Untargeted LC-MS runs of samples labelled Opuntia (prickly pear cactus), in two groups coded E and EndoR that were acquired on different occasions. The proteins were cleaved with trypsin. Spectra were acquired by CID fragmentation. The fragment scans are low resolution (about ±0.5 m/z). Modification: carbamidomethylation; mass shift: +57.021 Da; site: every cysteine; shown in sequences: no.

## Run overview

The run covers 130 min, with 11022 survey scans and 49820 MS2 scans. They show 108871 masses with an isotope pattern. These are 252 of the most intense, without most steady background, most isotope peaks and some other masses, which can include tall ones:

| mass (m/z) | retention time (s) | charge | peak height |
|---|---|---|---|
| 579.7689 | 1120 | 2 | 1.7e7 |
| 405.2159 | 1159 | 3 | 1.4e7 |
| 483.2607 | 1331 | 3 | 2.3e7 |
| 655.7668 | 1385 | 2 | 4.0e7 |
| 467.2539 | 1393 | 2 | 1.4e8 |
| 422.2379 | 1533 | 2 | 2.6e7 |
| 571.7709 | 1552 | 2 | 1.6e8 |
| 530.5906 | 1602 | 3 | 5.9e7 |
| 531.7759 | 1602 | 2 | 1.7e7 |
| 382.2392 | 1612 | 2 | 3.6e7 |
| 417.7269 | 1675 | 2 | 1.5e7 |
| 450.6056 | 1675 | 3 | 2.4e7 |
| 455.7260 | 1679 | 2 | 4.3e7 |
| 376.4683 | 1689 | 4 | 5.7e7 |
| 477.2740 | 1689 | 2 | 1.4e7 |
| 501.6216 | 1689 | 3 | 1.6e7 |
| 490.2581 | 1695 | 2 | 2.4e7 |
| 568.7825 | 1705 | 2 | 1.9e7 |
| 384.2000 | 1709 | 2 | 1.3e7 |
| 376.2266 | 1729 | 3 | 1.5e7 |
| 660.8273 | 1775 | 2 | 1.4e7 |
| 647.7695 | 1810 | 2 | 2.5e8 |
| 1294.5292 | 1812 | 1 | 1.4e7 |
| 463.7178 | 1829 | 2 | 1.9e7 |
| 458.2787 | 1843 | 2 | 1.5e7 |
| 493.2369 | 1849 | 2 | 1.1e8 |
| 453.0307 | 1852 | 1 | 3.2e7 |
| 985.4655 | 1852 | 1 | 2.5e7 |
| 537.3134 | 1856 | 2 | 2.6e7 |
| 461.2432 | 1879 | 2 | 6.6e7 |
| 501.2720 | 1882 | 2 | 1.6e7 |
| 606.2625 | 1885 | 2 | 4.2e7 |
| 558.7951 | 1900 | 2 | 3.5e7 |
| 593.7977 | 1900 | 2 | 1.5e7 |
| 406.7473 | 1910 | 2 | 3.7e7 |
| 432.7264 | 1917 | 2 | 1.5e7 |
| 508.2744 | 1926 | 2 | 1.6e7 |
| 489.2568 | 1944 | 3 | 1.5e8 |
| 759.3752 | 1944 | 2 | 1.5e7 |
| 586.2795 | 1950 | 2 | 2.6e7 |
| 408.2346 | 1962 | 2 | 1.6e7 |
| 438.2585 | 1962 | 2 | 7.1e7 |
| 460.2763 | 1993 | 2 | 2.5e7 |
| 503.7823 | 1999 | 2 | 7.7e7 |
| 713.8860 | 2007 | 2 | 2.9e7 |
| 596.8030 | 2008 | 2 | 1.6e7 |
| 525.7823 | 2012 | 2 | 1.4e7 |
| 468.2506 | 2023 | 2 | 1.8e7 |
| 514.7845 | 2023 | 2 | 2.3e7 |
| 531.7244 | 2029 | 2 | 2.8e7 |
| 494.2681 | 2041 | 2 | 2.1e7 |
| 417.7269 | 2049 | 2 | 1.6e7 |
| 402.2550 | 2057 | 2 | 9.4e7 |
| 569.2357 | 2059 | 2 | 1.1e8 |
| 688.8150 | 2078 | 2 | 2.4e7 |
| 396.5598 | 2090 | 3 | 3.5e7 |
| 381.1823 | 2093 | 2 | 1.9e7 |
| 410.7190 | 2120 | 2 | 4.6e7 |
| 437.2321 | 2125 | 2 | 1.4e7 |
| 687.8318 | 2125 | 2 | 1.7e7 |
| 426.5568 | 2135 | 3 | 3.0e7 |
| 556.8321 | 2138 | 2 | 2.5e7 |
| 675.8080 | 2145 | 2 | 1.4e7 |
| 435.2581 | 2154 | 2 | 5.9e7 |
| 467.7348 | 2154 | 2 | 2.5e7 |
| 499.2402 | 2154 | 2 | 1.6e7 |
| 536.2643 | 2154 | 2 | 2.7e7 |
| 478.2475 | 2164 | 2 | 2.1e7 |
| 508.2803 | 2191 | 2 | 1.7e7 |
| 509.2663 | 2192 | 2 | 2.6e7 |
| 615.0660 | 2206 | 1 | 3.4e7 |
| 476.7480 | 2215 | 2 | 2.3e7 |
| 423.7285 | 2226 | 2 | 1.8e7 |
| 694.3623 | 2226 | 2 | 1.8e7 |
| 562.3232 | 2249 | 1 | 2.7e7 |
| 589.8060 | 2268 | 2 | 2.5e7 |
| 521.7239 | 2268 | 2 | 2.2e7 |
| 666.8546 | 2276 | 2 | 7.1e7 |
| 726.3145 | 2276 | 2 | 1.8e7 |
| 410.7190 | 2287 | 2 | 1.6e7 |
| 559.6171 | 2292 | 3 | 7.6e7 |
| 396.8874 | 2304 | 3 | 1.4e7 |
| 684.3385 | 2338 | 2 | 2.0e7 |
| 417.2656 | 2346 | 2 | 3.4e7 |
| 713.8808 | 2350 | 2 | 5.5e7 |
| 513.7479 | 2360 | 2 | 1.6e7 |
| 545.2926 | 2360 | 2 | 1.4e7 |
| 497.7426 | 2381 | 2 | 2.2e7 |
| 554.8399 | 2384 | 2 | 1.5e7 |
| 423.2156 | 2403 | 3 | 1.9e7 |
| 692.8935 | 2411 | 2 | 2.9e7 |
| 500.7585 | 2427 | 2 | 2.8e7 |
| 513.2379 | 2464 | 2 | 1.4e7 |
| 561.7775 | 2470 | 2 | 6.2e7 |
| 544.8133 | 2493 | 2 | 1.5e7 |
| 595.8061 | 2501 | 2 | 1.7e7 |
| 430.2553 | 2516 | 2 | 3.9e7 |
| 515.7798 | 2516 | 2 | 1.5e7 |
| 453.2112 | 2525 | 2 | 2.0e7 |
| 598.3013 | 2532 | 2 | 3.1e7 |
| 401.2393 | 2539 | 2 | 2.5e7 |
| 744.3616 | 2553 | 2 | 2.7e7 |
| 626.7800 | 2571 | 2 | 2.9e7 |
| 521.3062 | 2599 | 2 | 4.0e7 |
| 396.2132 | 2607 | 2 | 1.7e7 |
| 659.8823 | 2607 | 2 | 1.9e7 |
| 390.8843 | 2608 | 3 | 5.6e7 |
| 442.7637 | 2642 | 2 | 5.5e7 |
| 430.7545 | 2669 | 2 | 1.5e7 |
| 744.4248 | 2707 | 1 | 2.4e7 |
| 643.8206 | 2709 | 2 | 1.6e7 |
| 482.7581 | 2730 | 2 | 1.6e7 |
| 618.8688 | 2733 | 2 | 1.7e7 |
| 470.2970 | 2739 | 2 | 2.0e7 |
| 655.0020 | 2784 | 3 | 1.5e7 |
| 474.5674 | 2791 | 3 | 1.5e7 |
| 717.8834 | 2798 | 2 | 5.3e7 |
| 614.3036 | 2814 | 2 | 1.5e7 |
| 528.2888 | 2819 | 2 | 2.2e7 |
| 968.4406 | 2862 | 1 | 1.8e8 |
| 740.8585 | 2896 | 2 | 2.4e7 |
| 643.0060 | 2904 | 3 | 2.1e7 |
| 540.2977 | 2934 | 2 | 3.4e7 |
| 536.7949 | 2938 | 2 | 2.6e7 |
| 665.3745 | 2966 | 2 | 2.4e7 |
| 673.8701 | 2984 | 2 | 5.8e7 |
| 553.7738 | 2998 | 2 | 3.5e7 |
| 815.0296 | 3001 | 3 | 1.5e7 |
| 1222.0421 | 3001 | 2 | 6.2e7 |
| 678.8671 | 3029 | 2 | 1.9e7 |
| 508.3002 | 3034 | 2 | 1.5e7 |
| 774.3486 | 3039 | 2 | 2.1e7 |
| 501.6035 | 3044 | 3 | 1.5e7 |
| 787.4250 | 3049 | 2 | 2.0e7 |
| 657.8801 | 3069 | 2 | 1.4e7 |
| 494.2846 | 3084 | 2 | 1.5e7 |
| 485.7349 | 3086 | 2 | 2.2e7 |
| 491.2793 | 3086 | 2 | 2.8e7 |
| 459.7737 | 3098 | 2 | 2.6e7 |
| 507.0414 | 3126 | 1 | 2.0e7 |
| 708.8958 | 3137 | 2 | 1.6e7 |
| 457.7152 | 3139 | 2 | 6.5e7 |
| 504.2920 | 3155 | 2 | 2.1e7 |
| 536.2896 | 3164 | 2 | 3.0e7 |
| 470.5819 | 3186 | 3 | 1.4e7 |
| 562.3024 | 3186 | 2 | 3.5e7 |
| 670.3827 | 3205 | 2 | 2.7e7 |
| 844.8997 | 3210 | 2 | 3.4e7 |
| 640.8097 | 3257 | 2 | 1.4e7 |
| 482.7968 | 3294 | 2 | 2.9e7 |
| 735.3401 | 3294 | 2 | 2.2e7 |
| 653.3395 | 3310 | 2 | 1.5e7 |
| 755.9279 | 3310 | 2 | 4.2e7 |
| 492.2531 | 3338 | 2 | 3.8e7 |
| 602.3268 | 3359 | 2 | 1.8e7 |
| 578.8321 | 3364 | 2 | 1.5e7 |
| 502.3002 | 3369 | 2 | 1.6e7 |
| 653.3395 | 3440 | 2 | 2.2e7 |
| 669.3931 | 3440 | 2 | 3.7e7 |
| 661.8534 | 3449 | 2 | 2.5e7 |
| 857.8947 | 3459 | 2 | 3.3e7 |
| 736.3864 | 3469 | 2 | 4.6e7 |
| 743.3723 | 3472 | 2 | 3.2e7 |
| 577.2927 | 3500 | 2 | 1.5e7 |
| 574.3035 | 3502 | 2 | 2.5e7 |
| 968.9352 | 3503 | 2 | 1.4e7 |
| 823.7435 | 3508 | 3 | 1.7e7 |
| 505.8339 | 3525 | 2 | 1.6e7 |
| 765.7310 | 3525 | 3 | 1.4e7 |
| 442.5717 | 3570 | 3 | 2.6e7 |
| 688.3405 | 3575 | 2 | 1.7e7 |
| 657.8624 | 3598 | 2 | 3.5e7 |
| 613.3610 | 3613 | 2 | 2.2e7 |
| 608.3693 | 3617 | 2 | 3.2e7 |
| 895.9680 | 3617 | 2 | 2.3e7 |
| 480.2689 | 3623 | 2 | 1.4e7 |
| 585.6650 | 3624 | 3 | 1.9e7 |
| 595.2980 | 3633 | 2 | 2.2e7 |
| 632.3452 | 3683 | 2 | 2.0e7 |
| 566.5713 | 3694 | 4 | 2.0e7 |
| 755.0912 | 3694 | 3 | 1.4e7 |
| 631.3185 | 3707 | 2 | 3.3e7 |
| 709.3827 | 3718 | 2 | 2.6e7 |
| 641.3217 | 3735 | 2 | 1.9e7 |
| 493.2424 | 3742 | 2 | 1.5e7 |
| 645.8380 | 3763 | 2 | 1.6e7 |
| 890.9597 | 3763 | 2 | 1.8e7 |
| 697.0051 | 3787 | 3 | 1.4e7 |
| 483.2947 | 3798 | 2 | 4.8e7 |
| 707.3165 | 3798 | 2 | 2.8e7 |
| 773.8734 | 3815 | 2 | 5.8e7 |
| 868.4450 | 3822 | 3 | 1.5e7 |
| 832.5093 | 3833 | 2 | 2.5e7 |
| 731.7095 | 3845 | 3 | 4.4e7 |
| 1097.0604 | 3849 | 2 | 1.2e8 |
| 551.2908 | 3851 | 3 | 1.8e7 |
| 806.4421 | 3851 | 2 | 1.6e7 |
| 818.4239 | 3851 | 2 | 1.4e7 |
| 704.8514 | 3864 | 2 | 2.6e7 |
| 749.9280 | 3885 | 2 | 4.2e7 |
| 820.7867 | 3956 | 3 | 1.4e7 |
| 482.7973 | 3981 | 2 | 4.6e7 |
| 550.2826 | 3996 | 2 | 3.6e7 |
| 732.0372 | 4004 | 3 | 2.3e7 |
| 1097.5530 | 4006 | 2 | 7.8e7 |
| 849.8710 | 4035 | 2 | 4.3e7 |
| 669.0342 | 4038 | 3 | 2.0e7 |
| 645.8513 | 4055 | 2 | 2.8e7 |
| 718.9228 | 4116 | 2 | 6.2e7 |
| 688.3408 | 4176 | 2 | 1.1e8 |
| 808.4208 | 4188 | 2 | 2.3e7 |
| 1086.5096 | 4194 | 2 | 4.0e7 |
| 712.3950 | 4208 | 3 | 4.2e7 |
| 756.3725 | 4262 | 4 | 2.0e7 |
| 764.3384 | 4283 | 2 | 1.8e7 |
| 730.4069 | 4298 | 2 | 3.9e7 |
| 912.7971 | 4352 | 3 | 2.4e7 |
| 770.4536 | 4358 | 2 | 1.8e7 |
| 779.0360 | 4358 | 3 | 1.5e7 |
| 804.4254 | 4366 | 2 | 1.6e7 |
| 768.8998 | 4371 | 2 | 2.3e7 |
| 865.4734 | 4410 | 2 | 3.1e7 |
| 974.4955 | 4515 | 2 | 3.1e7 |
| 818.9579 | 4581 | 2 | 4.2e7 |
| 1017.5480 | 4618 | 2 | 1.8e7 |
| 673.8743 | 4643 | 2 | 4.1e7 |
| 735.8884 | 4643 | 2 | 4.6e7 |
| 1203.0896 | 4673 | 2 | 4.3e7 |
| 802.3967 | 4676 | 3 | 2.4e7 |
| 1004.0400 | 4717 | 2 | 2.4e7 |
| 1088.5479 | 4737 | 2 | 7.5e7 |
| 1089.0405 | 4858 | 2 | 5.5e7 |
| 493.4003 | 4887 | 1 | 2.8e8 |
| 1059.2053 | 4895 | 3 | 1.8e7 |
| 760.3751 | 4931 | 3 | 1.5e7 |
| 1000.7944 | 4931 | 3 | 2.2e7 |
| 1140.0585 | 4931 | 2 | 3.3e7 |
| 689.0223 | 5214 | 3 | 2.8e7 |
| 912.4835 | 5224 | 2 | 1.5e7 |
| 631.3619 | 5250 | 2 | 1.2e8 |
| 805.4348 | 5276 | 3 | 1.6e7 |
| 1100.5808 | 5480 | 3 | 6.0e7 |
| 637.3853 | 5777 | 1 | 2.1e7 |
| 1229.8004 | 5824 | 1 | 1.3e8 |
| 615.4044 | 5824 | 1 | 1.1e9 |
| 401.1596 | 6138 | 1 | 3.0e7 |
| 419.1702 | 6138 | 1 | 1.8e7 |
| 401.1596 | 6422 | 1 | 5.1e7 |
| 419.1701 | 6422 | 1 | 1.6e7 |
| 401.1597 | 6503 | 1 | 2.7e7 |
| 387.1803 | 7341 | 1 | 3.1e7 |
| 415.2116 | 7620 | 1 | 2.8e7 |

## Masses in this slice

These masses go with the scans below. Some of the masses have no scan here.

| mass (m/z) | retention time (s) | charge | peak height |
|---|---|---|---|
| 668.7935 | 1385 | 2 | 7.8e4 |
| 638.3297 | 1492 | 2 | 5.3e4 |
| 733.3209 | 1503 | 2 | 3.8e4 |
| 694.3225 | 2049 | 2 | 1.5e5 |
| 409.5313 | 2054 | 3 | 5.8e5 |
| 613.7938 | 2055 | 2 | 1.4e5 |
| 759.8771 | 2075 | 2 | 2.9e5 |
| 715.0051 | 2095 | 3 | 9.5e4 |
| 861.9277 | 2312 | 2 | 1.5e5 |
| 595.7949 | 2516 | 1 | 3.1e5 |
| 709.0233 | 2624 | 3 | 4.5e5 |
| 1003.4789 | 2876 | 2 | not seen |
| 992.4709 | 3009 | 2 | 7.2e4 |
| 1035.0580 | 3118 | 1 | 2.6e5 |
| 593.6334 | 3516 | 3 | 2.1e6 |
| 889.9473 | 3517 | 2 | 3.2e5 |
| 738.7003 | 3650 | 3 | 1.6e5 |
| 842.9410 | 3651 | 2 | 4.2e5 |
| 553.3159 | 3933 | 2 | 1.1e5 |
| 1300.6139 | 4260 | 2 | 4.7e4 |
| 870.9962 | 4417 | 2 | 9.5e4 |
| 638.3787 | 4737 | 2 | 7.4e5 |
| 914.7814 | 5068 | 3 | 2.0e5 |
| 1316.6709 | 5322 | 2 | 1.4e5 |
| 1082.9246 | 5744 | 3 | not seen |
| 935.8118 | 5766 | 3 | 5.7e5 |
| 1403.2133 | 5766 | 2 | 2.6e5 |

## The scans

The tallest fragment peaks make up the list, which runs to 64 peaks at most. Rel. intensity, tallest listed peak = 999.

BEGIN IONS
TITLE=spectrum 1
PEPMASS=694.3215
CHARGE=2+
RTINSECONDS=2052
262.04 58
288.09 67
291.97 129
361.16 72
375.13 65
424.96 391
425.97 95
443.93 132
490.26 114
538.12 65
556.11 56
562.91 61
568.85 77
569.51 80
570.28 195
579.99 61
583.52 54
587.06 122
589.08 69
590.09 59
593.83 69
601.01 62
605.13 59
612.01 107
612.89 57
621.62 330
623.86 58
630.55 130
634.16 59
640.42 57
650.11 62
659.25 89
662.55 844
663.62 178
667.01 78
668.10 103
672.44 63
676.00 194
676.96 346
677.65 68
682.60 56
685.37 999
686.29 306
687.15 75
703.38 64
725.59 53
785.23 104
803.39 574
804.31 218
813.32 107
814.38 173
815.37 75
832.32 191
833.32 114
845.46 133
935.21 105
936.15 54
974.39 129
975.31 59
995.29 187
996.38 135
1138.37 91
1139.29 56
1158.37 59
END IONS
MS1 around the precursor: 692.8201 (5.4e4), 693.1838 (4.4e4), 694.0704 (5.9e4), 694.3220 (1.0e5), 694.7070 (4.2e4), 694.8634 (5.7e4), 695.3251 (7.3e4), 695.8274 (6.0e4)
Identified fragments: 685.37 = prec-18(2+) | 832.32 = y7 | 995.29 = y8 | 814.38 = y7-18 | 996.38 = y8 isotope | 630.55 = y10(2+) | 833.32 = y7 isotope | 490.26 = y4 | 659.25 = y11(2+) | 361.16 = y3 | 538.12 = b5-18 | 375.13 = b4-18 | 703.38 = y6 | 1158.37 = y9 | 262.04 = y2 | 556.11 = b5
Proposed peptide: AGTYYENVEVDK - 99%

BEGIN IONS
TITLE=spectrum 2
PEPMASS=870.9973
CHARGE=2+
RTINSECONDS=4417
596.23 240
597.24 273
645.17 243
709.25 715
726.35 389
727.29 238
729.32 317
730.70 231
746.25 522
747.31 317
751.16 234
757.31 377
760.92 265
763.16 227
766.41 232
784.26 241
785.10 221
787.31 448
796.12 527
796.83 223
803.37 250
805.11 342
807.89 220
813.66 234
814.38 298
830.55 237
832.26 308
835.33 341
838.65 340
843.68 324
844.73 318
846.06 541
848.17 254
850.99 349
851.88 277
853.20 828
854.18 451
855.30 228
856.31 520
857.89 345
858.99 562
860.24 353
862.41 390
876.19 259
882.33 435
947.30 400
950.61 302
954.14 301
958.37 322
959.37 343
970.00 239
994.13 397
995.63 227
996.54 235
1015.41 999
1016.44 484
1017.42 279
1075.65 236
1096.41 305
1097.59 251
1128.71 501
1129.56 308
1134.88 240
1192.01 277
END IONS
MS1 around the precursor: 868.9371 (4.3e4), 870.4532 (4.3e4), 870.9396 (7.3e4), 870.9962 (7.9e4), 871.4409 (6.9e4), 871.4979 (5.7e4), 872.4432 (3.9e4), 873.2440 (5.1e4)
Identified fragments: 1015.41 = y10 | 709.25 = b8-17 | 746.25 = y7 | 1128.71 = y11 | 1016.44 = y10 isotope | 882.33 = b10 | 726.35 = b8 | 835.33 = y17(2+) | 958.37 = y9 | 747.31 = y7 isotope | 1129.56 = y11 isotope | 596.23 = b7-17 | 727.29 = b8 isotope | 995.63 = b11
Proposed peptide: AGNVTGLIGVLNLEGSVK - 90%

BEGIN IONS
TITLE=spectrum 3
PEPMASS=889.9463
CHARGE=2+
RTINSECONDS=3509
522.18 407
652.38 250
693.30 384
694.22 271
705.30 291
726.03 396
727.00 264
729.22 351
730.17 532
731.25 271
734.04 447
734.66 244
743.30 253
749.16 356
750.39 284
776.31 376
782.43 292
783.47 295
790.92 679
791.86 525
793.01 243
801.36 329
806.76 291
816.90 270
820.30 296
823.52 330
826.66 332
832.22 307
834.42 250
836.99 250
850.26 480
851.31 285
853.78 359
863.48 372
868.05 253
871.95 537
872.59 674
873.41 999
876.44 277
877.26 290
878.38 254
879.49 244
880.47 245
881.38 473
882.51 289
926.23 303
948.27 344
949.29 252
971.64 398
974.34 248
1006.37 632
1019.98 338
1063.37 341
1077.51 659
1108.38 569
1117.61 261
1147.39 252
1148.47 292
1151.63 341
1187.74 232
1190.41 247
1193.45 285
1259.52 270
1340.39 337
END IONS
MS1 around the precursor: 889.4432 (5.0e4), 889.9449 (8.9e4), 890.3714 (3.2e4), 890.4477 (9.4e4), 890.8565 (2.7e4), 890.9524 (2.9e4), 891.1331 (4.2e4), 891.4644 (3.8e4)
Identified fragments: 790.92 = y13(2+) | 730.17 = y6 | 948.27 = y8 | 1063.37 = y9 | 801.36 = y7 | 731.25 = y6 isotope | 816.90 = b14(2+) | 949.29 = y8 isotope
Proposed peptide: VVIQFEDFANHNAFK - 98%

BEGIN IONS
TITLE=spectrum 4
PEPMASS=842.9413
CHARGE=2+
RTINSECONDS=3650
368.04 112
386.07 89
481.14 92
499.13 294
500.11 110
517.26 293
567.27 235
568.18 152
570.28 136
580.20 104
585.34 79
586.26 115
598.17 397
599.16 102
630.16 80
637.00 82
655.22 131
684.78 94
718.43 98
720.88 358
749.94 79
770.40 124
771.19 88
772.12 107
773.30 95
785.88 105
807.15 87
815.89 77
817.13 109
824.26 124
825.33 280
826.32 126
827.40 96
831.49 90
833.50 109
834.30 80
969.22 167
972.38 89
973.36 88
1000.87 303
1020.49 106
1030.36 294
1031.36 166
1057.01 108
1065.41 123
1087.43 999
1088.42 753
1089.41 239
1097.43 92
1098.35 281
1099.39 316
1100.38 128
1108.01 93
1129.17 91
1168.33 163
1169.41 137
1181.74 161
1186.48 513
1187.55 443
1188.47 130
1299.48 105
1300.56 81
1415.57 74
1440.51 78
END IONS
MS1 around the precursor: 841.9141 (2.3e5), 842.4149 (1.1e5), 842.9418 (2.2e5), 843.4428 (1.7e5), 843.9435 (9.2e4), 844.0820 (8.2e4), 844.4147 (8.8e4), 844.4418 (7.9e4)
Identified fragments: 1087.43 = y10 | 1088.42 = y10 isotope | 1186.48 = y11 | 1187.55 = y11 isotope | 598.17 = b7 | 499.13 = b6 | 1030.36 = y9 | 517.26 = y4 | 1031.36 = y9 isotope | 1168.33 = b13 | 1169.41 = b13 isotope | 570.28 = a7 | 655.22 = b8 | 368.04 = b5-18 | 1299.48 = y12 | 580.20 = b7-18 | 599.16 = b7 isotope | 481.14 = b6-18 | 386.07 = b5 | 973.36 = y8 | 1300.56 = y12 isotope | 630.16 = y5
Proposed peptide: AAGADIVGGDDLIEQIK - 99%

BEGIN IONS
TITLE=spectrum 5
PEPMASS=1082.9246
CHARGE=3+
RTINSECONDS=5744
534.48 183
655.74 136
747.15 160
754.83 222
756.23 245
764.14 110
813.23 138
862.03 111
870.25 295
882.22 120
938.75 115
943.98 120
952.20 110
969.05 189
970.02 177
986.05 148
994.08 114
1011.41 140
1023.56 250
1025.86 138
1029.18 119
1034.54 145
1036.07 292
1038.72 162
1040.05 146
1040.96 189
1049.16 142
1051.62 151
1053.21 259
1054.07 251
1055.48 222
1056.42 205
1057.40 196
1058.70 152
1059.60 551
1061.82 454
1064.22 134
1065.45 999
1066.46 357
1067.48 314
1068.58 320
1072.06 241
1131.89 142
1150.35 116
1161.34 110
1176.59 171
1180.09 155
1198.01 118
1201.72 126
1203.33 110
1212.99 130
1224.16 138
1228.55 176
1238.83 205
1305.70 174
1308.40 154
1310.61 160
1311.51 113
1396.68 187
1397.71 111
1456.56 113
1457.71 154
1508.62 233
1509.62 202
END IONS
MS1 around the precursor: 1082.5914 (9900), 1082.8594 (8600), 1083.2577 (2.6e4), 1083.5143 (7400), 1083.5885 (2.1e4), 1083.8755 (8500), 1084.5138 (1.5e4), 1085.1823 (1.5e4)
Identified fragments: 870.25 = b15(2+) | 1053.21 = b19(2+) | 969.05 = b17(2+) | 1308.40 = b24(2+) | 813.23 = b14(2+)
Proposed peptide: RAEIMELINQLEALNPTPAPTQALSLLNGK picked at isotope +1 - 20% or RAEIMELINQLEALNPTPAPTQALSLLN(deam)GK - 10%
Deamidation and a 13C precursor both add about 1 Da.

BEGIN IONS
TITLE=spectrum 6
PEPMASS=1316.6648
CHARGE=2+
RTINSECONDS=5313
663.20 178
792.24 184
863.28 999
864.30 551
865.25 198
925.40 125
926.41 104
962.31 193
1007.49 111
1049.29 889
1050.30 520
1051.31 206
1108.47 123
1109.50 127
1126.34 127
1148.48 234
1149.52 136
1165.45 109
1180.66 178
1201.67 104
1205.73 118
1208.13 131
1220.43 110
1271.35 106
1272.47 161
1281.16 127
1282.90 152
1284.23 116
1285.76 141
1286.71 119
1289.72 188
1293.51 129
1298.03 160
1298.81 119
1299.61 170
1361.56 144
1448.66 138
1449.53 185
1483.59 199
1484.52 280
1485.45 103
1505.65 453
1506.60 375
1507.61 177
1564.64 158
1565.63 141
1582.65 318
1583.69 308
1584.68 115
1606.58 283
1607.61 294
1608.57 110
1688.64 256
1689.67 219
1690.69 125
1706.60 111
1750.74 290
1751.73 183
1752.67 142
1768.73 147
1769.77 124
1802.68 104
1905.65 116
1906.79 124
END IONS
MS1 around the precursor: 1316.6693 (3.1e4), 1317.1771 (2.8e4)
Identified fragments: 863.28 = y7 | 1049.29 = y9 | 864.30 = y7 isotope | 1050.30 = y9 isotope | 1506.60 = y14 | 1607.61 = y15 | 1484.52 = b17 | 1688.64 = y16-18 | 1148.48 = y10 | 962.31 = y8 | 1449.53 = y13 | 792.24 = y6 | 663.20 = y5 | 1507.61 = y14 isotope | 1149.52 = y10 isotope | 1281.16 = y26(2+) | 1126.34 = b13 | 1906.79 = y18 | 1108.47 = b13-18 | 1007.49 = b12-18 | 1706.60 = y16 | 1608.57 = y15 isotope | 1165.45 = b14-18 | 926.41 = b11 | 1485.45 = b17 isotope
Proposed peptide: AAAAAGLTVAEVTGSN(deam)VVSVAEDELMR - 35% or AAAAAGLTVAEVTGSNVVSVAEDELMR picked at isotope +1 - 25%
Deamidation and a 13C precursor both add about 1 Da.

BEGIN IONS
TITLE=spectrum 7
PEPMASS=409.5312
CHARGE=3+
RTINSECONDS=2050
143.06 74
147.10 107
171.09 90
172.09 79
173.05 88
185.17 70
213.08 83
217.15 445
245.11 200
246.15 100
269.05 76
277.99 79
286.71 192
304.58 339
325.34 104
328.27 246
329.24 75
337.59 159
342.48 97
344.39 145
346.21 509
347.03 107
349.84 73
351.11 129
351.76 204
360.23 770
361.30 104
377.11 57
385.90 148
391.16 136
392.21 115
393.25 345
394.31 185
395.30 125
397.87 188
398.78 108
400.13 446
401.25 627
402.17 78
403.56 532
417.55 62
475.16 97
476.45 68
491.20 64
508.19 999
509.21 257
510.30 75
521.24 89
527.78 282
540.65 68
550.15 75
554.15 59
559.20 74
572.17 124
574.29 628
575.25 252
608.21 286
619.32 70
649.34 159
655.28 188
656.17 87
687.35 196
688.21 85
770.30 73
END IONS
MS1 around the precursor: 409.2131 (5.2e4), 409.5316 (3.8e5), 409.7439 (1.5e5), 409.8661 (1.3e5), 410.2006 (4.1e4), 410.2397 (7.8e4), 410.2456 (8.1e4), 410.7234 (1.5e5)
Identified fragments: 508.19 = y4 | 360.23 = b6(2+) | 403.56 = prec-18(3+) | 393.25 = y3 | 527.78 = y8(2+) | 509.21 = y4 isotope | 328.27 = y5(2+) | 286.71 = b5(2+) | 655.28 = y5 | 385.90 = y6(2+) | 572.17 = b5 | 147.10 = y1 | 173.05 = b2 | 656.17 = y5 isotope | 770.30 = y6 | 540.65 = b9(2+) | 417.55 = b7(2+) | 554.15 = b5-18
Proposed peptide: GDRQDFDFVK - 99%

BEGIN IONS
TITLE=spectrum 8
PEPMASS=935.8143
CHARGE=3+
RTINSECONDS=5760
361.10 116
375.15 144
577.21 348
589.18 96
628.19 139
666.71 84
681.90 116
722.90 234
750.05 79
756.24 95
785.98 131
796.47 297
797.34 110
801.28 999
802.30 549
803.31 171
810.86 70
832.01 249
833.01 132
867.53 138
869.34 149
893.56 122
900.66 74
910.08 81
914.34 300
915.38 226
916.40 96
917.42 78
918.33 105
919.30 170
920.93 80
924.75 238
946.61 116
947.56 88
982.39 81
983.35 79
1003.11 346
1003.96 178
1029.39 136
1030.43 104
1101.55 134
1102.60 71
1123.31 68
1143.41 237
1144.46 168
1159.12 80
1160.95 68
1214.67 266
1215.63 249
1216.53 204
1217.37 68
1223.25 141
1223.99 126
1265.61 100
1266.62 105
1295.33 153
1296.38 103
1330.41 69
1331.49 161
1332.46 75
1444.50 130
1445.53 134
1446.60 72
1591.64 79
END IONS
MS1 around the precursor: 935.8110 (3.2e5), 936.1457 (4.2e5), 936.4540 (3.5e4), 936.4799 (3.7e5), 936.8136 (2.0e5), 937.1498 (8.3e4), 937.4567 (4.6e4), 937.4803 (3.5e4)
Identified fragments: 801.28 = y7 | 802.30 = y7 isotope | 1003.11 = b19(2+) | 914.34 = y8 | 796.47 = b15(2+) | 832.01 = b16(2+) | 1143.41 = y10 | 722.90 = b14(2+) | 915.38 = y8 isotope | 1144.46 = y10 isotope | 1331.49 = b13 | 869.34 = b9 | 375.15 = y3 | 1223.25 = y22(2+) | 628.19 = b7 | 1029.39 = y9 | 1445.53 = b14 isotope | 1444.50 = b14 | 946.61 = b18(2+) | 361.10 = b4 | 1030.43 = y9 isotope | 1265.61 = b24(2+) | 756.24 = b8 | 666.71 = b13(2+) | 982.39 = b10 | 1591.64 = b15 | 1332.46 = b13 isotope
Proposed peptide: SSADPGLQILDYALFANDLPSEIVEK - 99%

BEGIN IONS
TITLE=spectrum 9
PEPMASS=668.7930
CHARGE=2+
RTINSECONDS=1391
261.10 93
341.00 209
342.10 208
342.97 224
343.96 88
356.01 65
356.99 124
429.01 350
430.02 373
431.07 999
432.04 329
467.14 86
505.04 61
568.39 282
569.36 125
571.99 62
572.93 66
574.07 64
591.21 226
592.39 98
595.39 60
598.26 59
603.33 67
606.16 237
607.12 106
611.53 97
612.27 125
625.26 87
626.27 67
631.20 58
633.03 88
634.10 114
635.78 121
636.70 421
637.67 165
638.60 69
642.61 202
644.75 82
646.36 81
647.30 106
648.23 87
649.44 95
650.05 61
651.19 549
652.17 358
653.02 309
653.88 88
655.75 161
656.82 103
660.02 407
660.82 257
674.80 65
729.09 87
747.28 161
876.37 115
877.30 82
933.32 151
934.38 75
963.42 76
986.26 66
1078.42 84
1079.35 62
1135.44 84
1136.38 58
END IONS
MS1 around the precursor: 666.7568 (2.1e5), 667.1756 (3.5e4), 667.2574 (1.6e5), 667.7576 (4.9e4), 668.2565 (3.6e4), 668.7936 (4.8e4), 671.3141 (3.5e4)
Identified fragments: 431.07 = y4 | 660.02 = prec-18(2+) | 432.04 = y4 isotope | 568.39 = y11(2+) | 591.21 = y5 | 747.28 = y7 | 356.99 = b4-17 | 876.37 = y8 | 647.30 = b7 | 592.39 = y5 isotope | 261.10 = y2 | 1135.44 = y11 | 1078.42 = y10 | 877.30 = y8 isotope | 356.01 = b4-18 | 571.99 = b6-18 | 1079.35 = y10 isotope | 1136.38 = y11 isotope
Proposed peptide: NSGN(deam)SEGVCGINK - 98%

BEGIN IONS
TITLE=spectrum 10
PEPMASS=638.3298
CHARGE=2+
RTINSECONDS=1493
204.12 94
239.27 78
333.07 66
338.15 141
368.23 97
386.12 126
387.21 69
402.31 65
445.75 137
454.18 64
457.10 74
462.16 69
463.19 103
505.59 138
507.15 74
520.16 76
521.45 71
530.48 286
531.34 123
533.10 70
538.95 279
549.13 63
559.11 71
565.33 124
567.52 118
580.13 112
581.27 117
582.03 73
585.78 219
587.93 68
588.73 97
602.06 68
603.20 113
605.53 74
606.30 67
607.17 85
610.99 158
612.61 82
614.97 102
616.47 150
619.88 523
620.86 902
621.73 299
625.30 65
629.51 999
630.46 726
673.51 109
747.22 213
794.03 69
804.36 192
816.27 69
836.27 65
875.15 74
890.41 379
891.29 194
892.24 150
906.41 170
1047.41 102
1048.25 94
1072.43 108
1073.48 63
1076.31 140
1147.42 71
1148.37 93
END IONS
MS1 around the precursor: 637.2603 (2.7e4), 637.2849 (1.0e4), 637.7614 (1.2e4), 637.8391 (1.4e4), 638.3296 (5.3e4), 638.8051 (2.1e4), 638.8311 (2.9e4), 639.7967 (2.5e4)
Identified fragments: 629.51 = prec-18(2+) | 890.41 = y8 | 538.95 = y9(2+) | 891.29 = y8 isotope | 1076.31 = y9 | 445.75 = y8(2+) | 386.12 = b3 | 565.33 = b10(2+) or y10-18(2+) | 1072.43 = b9 | 368.23 = b3-18 | 204.12 = y2 | 1147.42 = y10 | 333.07 = y6(2+) | 1073.48 = b9 isotope
Proposed peptide: KAWPQCSTIGK - 85%

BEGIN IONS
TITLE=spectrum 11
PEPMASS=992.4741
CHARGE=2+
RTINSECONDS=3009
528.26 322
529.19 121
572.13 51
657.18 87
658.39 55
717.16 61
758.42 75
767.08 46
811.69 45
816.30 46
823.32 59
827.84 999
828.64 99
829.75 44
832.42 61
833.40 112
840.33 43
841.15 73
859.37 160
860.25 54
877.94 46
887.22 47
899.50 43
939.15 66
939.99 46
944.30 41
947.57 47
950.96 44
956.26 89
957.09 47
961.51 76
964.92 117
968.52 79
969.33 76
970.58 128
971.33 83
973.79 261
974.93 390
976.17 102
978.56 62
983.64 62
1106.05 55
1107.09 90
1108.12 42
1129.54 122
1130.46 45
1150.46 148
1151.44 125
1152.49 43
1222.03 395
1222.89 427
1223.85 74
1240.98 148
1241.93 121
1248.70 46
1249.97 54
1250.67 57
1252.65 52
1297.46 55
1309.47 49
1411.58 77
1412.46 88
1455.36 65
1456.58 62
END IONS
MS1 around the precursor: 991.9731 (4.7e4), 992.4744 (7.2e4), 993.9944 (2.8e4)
Identified fragments: 528.26 = y5 | 859.37 = y8 | 1150.46 = y10 | 1151.44 = y10 isotope | 529.19 = y5 isotope | 833.40 = b7 | 657.18 = y6 | 1411.58 = y12 | 758.42 = y7 | 860.25 = y8 isotope | 572.13 = b5 | 1309.47 = b11-17 | 816.30 = b7-17
Proposed peptide: LEDDVNFYQTTEPNVAK picked at isotope +1 - 90%

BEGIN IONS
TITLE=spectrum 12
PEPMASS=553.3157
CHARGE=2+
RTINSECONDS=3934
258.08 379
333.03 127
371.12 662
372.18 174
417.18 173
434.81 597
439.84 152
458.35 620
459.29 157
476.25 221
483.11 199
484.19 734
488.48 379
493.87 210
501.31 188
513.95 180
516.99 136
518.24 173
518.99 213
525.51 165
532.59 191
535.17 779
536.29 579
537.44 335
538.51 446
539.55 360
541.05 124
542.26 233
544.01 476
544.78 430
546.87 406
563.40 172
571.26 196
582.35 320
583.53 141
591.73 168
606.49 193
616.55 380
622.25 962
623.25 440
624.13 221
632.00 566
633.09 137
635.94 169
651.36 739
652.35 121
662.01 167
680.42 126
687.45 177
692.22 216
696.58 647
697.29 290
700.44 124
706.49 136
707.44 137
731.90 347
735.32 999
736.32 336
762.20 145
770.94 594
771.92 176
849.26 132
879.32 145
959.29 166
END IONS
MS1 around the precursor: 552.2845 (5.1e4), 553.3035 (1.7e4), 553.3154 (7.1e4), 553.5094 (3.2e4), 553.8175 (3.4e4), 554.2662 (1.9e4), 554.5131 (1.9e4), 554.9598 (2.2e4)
Identified fragments: 735.32 = y6 | 622.25 = y5 | 535.17 = y4 | 484.19 = b5 | 371.12 = b4 | 544.01 = prec-18(2+) | 623.25 = y5 isotope | 258.08 = b3 | 736.32 = y6 isotope | 571.26 = b6 | 372.18 = b4 isotope | 518.24 = y4-17 | 959.29 = b9
Proposed peptide: DAALISFLQK - 98%

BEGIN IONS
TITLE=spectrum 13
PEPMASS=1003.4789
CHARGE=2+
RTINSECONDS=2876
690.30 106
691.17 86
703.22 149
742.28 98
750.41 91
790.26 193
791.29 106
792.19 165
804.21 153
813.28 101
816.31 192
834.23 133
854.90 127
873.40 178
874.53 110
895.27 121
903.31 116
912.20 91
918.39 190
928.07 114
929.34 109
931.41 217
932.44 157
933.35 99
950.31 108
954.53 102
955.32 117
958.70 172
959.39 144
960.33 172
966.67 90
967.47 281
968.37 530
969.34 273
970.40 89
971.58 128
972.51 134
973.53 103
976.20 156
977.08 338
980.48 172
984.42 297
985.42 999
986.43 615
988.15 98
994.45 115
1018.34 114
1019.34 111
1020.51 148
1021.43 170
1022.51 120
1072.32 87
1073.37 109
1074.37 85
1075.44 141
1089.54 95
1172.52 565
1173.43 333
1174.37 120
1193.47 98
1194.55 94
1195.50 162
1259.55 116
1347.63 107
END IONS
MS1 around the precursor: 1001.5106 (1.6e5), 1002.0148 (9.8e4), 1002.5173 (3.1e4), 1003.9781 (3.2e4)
Identified fragments: 1172.52 = y11 | 968.37 = y18(2+) | 1173.43 = y11 isotope | 931.41 = b9 | 790.26 = y7 | 816.31 = b8-18 | 932.44 = b9 isotope | 703.22 = y6 | 1075.44 = y10 | 834.23 = b8 | 903.31 = y8 | 1259.55 = y12 | 994.45 = prec-18(2+) | 1018.34 = y9 | 791.29 = y7 isotope
Proposed peptide: ALIDSCSSPGDLSSEQAIR - 99%

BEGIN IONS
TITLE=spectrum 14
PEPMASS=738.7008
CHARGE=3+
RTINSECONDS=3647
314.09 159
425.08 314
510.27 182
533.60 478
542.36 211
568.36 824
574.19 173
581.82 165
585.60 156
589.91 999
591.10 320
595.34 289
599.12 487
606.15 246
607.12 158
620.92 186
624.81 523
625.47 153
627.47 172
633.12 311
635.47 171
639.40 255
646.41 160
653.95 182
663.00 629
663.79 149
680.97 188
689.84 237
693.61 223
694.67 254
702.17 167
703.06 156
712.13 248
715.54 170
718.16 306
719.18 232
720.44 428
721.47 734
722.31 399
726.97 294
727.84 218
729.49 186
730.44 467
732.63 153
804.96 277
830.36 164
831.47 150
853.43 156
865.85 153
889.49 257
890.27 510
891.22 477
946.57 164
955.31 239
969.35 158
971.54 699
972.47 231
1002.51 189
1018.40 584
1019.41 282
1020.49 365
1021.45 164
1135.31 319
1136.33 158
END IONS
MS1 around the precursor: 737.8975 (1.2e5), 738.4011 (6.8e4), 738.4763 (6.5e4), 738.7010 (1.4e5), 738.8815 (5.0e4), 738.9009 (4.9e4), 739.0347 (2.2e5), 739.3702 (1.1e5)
Identified fragments: 589.91 = b11-18(2+) | 663.00 = b12(2+) | 1018.40 = y8 | 890.27 = y7 | 599.12 = b11(2+) | 730.44 = y12(2+) | 1020.49 = b18(2+) | 633.12 = y16(3+) | 1019.41 = y8 isotope | 804.96 = b15(2+) | 606.15 = y4 | 955.31 = b17(2+) | 689.84 = y18(3+) | 542.36 = b10(2+) | 653.95 = b12-18(2+)
Proposed peptide: FLGHNGEINTIQGNLNWMR - 99%

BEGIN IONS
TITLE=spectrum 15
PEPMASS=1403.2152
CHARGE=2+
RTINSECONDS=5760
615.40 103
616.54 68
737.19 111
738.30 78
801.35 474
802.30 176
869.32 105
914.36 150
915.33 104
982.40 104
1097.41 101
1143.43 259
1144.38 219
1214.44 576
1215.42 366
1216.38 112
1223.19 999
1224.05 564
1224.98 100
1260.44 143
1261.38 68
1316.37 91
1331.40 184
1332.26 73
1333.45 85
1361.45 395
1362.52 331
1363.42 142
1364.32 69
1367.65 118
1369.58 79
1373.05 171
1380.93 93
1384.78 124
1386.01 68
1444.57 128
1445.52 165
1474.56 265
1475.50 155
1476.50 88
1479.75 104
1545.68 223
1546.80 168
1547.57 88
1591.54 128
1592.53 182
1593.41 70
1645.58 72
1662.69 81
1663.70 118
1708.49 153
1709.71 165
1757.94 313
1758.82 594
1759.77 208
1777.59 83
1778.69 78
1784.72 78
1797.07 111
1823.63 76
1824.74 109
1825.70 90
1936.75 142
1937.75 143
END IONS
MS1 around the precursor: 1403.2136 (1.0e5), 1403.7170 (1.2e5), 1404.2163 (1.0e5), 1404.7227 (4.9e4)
The same neutral mass as scan 8, at another charge and at about the same time. Shared peaks include that scan's b10, b13, b14, b15, y7, y8, y10 and y22(2+).
Identified fragments: 1223.19 = y22(2+) | 1758.82 = b17-18 | 1214.44 = y11 | 801.35 = y7 | 1361.45 = y12 | 1215.42 = y11 isotope | 1362.52 = y12 isotope | 1474.56 = y13 | 1143.43 = y10 | 1545.68 = y14 | 1144.38 = y10 isotope | 1759.77 = b17-18 isotope | 1331.40 = b13 | 802.30 = y7 isotope | 1546.80 = y14 isotope | 1475.50 = y13 isotope | 1708.49 = y15 | 914.36 = y8 | 1937.75 = y17 isotope | 1260.44 = b12 | 1936.75 = y17 | 1591.54 = b15 | 1444.57 = b14 | 869.32 = b9 | 915.33 = y8 isotope | 982.40 = b10 | 1097.41 = b11 | 1316.37 = y24(2+) | 1662.69 = b16 | 1823.63 = y16 | 1332.26 = b13 isotope | 1645.58 = b16-17 | 1261.38 = b12 isotope
Proposed peptide: SSADPGLQILDYALFANDLPSEIVEK - 90%

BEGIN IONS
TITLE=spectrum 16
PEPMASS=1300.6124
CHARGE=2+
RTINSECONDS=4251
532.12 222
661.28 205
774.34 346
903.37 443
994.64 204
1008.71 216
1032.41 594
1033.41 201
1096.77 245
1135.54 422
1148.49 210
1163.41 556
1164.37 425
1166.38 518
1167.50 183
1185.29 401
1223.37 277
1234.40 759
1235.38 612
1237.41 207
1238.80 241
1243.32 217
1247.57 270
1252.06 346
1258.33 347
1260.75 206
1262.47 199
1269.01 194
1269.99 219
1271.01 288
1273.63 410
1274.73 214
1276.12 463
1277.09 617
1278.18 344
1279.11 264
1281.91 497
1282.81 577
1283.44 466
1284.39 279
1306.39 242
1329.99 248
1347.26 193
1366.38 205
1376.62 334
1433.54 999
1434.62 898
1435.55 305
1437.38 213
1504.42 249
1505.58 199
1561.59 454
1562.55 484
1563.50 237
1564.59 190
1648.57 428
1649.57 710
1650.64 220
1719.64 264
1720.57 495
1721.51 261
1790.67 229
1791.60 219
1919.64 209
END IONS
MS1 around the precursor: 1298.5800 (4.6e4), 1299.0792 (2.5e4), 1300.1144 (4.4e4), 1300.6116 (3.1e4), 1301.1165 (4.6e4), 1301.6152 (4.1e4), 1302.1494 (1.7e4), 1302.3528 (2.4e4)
Identified fragments: 1433.54 = y13 | 1434.62 = y13 isotope | 1234.40 = y10 | 1235.38 = y10 isotope | 1032.41 = y8 | 1163.41 = y9 | 1166.38 = b12 | 1562.55 = y15 isotope | 1561.59 = y15 | 903.37 = y7 | 1648.57 = y16 | 1164.37 = y9 isotope | 1135.54 = y22(2+) | 774.34 = y6 | 1376.62 = y12 | 1223.37 = b13 | 1719.64 = y17 | 1790.67 = y18 | 532.12 = y4 | 1791.60 = y18 isotope | 1148.49 = b12-18 | 661.28 = y5 | 1033.41 = y8 isotope | 1167.50 = b12 isotope
Proposed peptide: MVVSTYQAASGAGAAAMEELEQQTR picked at isotope +1 - 90%

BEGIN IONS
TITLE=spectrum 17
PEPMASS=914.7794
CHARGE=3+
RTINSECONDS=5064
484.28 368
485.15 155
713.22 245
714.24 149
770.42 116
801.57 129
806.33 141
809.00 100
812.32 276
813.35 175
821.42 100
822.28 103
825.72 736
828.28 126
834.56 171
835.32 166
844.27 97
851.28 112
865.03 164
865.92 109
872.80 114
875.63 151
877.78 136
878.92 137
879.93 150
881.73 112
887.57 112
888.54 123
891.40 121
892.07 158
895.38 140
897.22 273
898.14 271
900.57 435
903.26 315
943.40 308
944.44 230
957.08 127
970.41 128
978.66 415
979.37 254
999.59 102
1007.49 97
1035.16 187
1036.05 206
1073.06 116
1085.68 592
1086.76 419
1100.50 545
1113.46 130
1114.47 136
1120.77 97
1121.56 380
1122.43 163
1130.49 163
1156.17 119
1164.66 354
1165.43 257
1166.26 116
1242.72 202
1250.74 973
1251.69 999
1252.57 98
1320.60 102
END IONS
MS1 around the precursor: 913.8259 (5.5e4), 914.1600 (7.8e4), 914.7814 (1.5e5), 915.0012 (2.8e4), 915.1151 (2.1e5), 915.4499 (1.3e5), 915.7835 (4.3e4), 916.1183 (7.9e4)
Identified fragments: 1250.74 = y23(2+) | 1085.68 = y19(2+) | 900.57 = b17(2+) | 978.66 = y17(2+) | 1121.56 = y20(2+) | 484.28 = y4 | 1164.66 = y21(2+) | 943.40 = y8 | 812.32 = y7 | 713.22 = y6 | 944.44 = y8 isotope | 1035.16 = y18(2+) | 813.35 = y7 isotope | 865.03 = y15(2+) | 485.15 = y4 isotope | 714.24 = y6 isotope | 1113.46 = y10
Proposed peptide: LEGDSATIQVYEETAGLMVNDPVLR with a sodium ion in place of a proton (+21.982 Da) (unlocalised) - 90%

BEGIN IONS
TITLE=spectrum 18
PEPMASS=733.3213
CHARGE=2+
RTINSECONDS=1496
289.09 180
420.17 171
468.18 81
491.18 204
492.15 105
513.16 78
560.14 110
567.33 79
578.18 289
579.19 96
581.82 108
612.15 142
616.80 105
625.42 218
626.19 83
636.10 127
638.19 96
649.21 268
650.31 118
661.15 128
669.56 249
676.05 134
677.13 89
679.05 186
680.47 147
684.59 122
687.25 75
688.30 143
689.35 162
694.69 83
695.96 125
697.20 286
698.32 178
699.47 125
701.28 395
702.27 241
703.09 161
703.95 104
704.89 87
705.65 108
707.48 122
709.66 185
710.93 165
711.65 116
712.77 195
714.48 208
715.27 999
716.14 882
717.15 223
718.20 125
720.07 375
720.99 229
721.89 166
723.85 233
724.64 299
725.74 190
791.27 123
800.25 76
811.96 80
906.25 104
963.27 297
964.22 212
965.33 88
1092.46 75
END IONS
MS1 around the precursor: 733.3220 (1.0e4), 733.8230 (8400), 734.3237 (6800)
Identified fragments: 720.07 = y8 | 963.27 = y11 | 578.18 = y6 | 649.21 = y7 | 720.99 = y8 isotope | 625.42 = y14(2+) | 964.22 = y11 isotope | 491.18 = y5 | 289.09 = y3 | 420.17 = y4 | 791.27 = y9 | 650.31 = y7 isotope | 560.14 = b6 | 581.82 = y13(2+) | 906.25 = y10 | 579.19 = y6 isotope | 800.25 = b9-17
Proposed peptide: SESAQGDAAASAMGGR - 99%

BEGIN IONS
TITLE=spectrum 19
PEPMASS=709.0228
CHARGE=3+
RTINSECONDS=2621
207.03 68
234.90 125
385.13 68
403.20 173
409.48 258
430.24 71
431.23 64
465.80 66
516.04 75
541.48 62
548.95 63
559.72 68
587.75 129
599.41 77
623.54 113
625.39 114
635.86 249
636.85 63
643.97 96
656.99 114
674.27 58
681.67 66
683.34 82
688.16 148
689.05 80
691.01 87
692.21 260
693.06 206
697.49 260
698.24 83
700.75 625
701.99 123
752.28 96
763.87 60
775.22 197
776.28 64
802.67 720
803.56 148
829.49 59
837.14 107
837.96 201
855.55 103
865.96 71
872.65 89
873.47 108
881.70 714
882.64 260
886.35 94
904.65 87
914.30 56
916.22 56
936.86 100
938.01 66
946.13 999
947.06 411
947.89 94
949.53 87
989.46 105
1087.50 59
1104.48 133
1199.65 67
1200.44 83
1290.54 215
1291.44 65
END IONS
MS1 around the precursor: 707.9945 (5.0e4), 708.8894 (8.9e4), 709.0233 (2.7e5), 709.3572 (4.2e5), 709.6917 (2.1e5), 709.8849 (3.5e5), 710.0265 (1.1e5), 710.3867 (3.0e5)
Identified fragments: 946.13 = y18(2+) | 802.67 = y15(2+) or b16(2+) | 881.70 = y17(2+) | 409.48 = y7(2+) | 837.96 = y16(2+) | 656.99 = y12-18(2+) | 623.54 = y5 | 752.28 = y14(2+) or b15(2+) | 872.65 = y17-18(2+)
Proposed peptide: AYQ(deam)SATTAAEAELPPTHPIR - 50%

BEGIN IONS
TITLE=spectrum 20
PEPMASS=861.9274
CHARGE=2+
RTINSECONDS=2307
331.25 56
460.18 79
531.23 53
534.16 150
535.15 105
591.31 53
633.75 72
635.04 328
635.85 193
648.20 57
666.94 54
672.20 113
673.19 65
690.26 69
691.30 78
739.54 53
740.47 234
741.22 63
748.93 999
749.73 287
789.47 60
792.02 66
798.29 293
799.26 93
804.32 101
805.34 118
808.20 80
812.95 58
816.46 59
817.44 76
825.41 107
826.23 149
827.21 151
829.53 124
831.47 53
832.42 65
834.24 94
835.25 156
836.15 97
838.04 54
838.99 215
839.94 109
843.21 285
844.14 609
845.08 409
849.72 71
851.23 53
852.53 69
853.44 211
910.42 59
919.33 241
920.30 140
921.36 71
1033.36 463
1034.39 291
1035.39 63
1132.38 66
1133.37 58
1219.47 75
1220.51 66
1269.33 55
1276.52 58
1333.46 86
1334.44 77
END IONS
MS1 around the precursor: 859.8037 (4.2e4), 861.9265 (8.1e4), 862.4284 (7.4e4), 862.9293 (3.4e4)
Identified fragments: 748.93 = y15(2+) | 1033.36 = y10 | 1034.39 = y10 isotope | 843.21 = b9-18 | 919.33 = y9 | 920.30 = y9 isotope | 805.34 = y7 | 672.20 = b7-18 | 804.32 = b8 | 1333.46 = y14 | 460.18 = y4 | 691.30 = y6 | 1334.44 = y14 isotope | 1219.47 = y12 | 690.26 = b7 | 1220.51 = y12 isotope | 1132.38 = y11 | 1133.37 = y11 isotope | 1276.52 = y13 | 331.25 = y3 | 591.31 = b6 | 531.23 = y5
Proposed peptide: IIYGGSVNGGNCAELAK - 99%

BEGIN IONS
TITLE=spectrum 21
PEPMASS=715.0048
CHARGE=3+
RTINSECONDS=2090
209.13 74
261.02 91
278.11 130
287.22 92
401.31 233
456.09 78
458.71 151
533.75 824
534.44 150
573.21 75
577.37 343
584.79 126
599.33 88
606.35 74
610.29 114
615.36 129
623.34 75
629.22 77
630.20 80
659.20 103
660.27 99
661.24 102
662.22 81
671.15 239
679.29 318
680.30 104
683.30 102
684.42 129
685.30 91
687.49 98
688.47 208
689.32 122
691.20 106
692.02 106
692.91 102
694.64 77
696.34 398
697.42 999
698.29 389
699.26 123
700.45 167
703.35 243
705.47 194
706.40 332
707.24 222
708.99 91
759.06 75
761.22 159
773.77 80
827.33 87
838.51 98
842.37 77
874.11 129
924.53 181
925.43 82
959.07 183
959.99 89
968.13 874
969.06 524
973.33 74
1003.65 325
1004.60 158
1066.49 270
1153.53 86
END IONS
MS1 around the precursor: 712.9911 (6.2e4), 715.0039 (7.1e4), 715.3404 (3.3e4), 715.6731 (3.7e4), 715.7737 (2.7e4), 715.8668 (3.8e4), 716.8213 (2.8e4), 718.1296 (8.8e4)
Identified fragments: 968.13 = y18(2+) | 1003.65 = y19(2+) | 401.31 = y6(2+) | 688.47 = y5 | 924.53 = y17(2+) | 458.71 = y7(2+) | 278.11 = b3-18 | 874.11 = y16(2+) | 689.32 = y5 isotope | 838.51 = y15(2+) | 287.22 = y4(2+) | 773.77 = y14(2+) | 573.21 = y4 | 209.13 = b2
Proposed peptide: HASTAEQAASSADDLDELRR - 99%

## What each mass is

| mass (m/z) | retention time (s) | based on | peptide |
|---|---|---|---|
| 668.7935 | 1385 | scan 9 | NSGN(deam)SEGVCGINK |
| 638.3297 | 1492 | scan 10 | KAWPQCSTIGK |
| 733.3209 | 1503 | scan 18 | SESAQGDAAASAMGGR |
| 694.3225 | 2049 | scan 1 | AGTYYENVEVDK |
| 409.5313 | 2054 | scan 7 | GDRQDFDFVK |
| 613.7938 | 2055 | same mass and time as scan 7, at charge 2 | GDRQDFDFVK |
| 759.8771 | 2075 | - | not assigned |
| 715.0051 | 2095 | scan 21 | HASTAEQAASSADDLDELRR |
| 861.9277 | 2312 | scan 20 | IIYGGSVNGGNCAELAK |
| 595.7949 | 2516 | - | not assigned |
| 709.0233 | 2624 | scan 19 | AYQ(deam)SATTAAEAELPPTHPIR (uncertain) |
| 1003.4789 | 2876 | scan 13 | ALIDSCSSPGDLSSEQAIR |
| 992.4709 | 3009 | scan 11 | LEDDVNFYQTTEPNVAK picked at isotope +1 |
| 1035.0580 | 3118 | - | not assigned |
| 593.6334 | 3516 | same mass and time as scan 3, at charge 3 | VVIQFEDFANHNAFK |
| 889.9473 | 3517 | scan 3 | VVIQFEDFANHNAFK |
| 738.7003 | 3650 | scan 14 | FLGHNGEINTIQGNLNWMR |
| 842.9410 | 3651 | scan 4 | AAGADIVGGDDLIEQIK |
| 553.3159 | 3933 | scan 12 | DAALISFLQK |
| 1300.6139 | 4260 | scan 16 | MVVSTYQAASGAGAAAMEELEQQTR picked at isotope +1 |
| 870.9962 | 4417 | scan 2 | AGNVTGLIGVLNLEGSVK |
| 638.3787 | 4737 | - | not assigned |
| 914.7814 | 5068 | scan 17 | LEGDSATIQVYEETAGLMVNDPVLR with a sodium ion in place of a proton (+21.982 Da) (unlocalised) |
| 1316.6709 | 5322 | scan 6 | AAAAAGLTVAEVTGSN(deam)VVSVAEDELMR (only a guess) |
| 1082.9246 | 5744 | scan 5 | RAEIMELINQLEALNPTPAPTQALSLLNGK picked at isotope +1 (only a guess) |
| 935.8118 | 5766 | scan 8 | SSADPGLQILDYALFANDLPSEIVEK |
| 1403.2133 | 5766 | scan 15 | SSADPGLQILDYALFANDLPSEIVEK |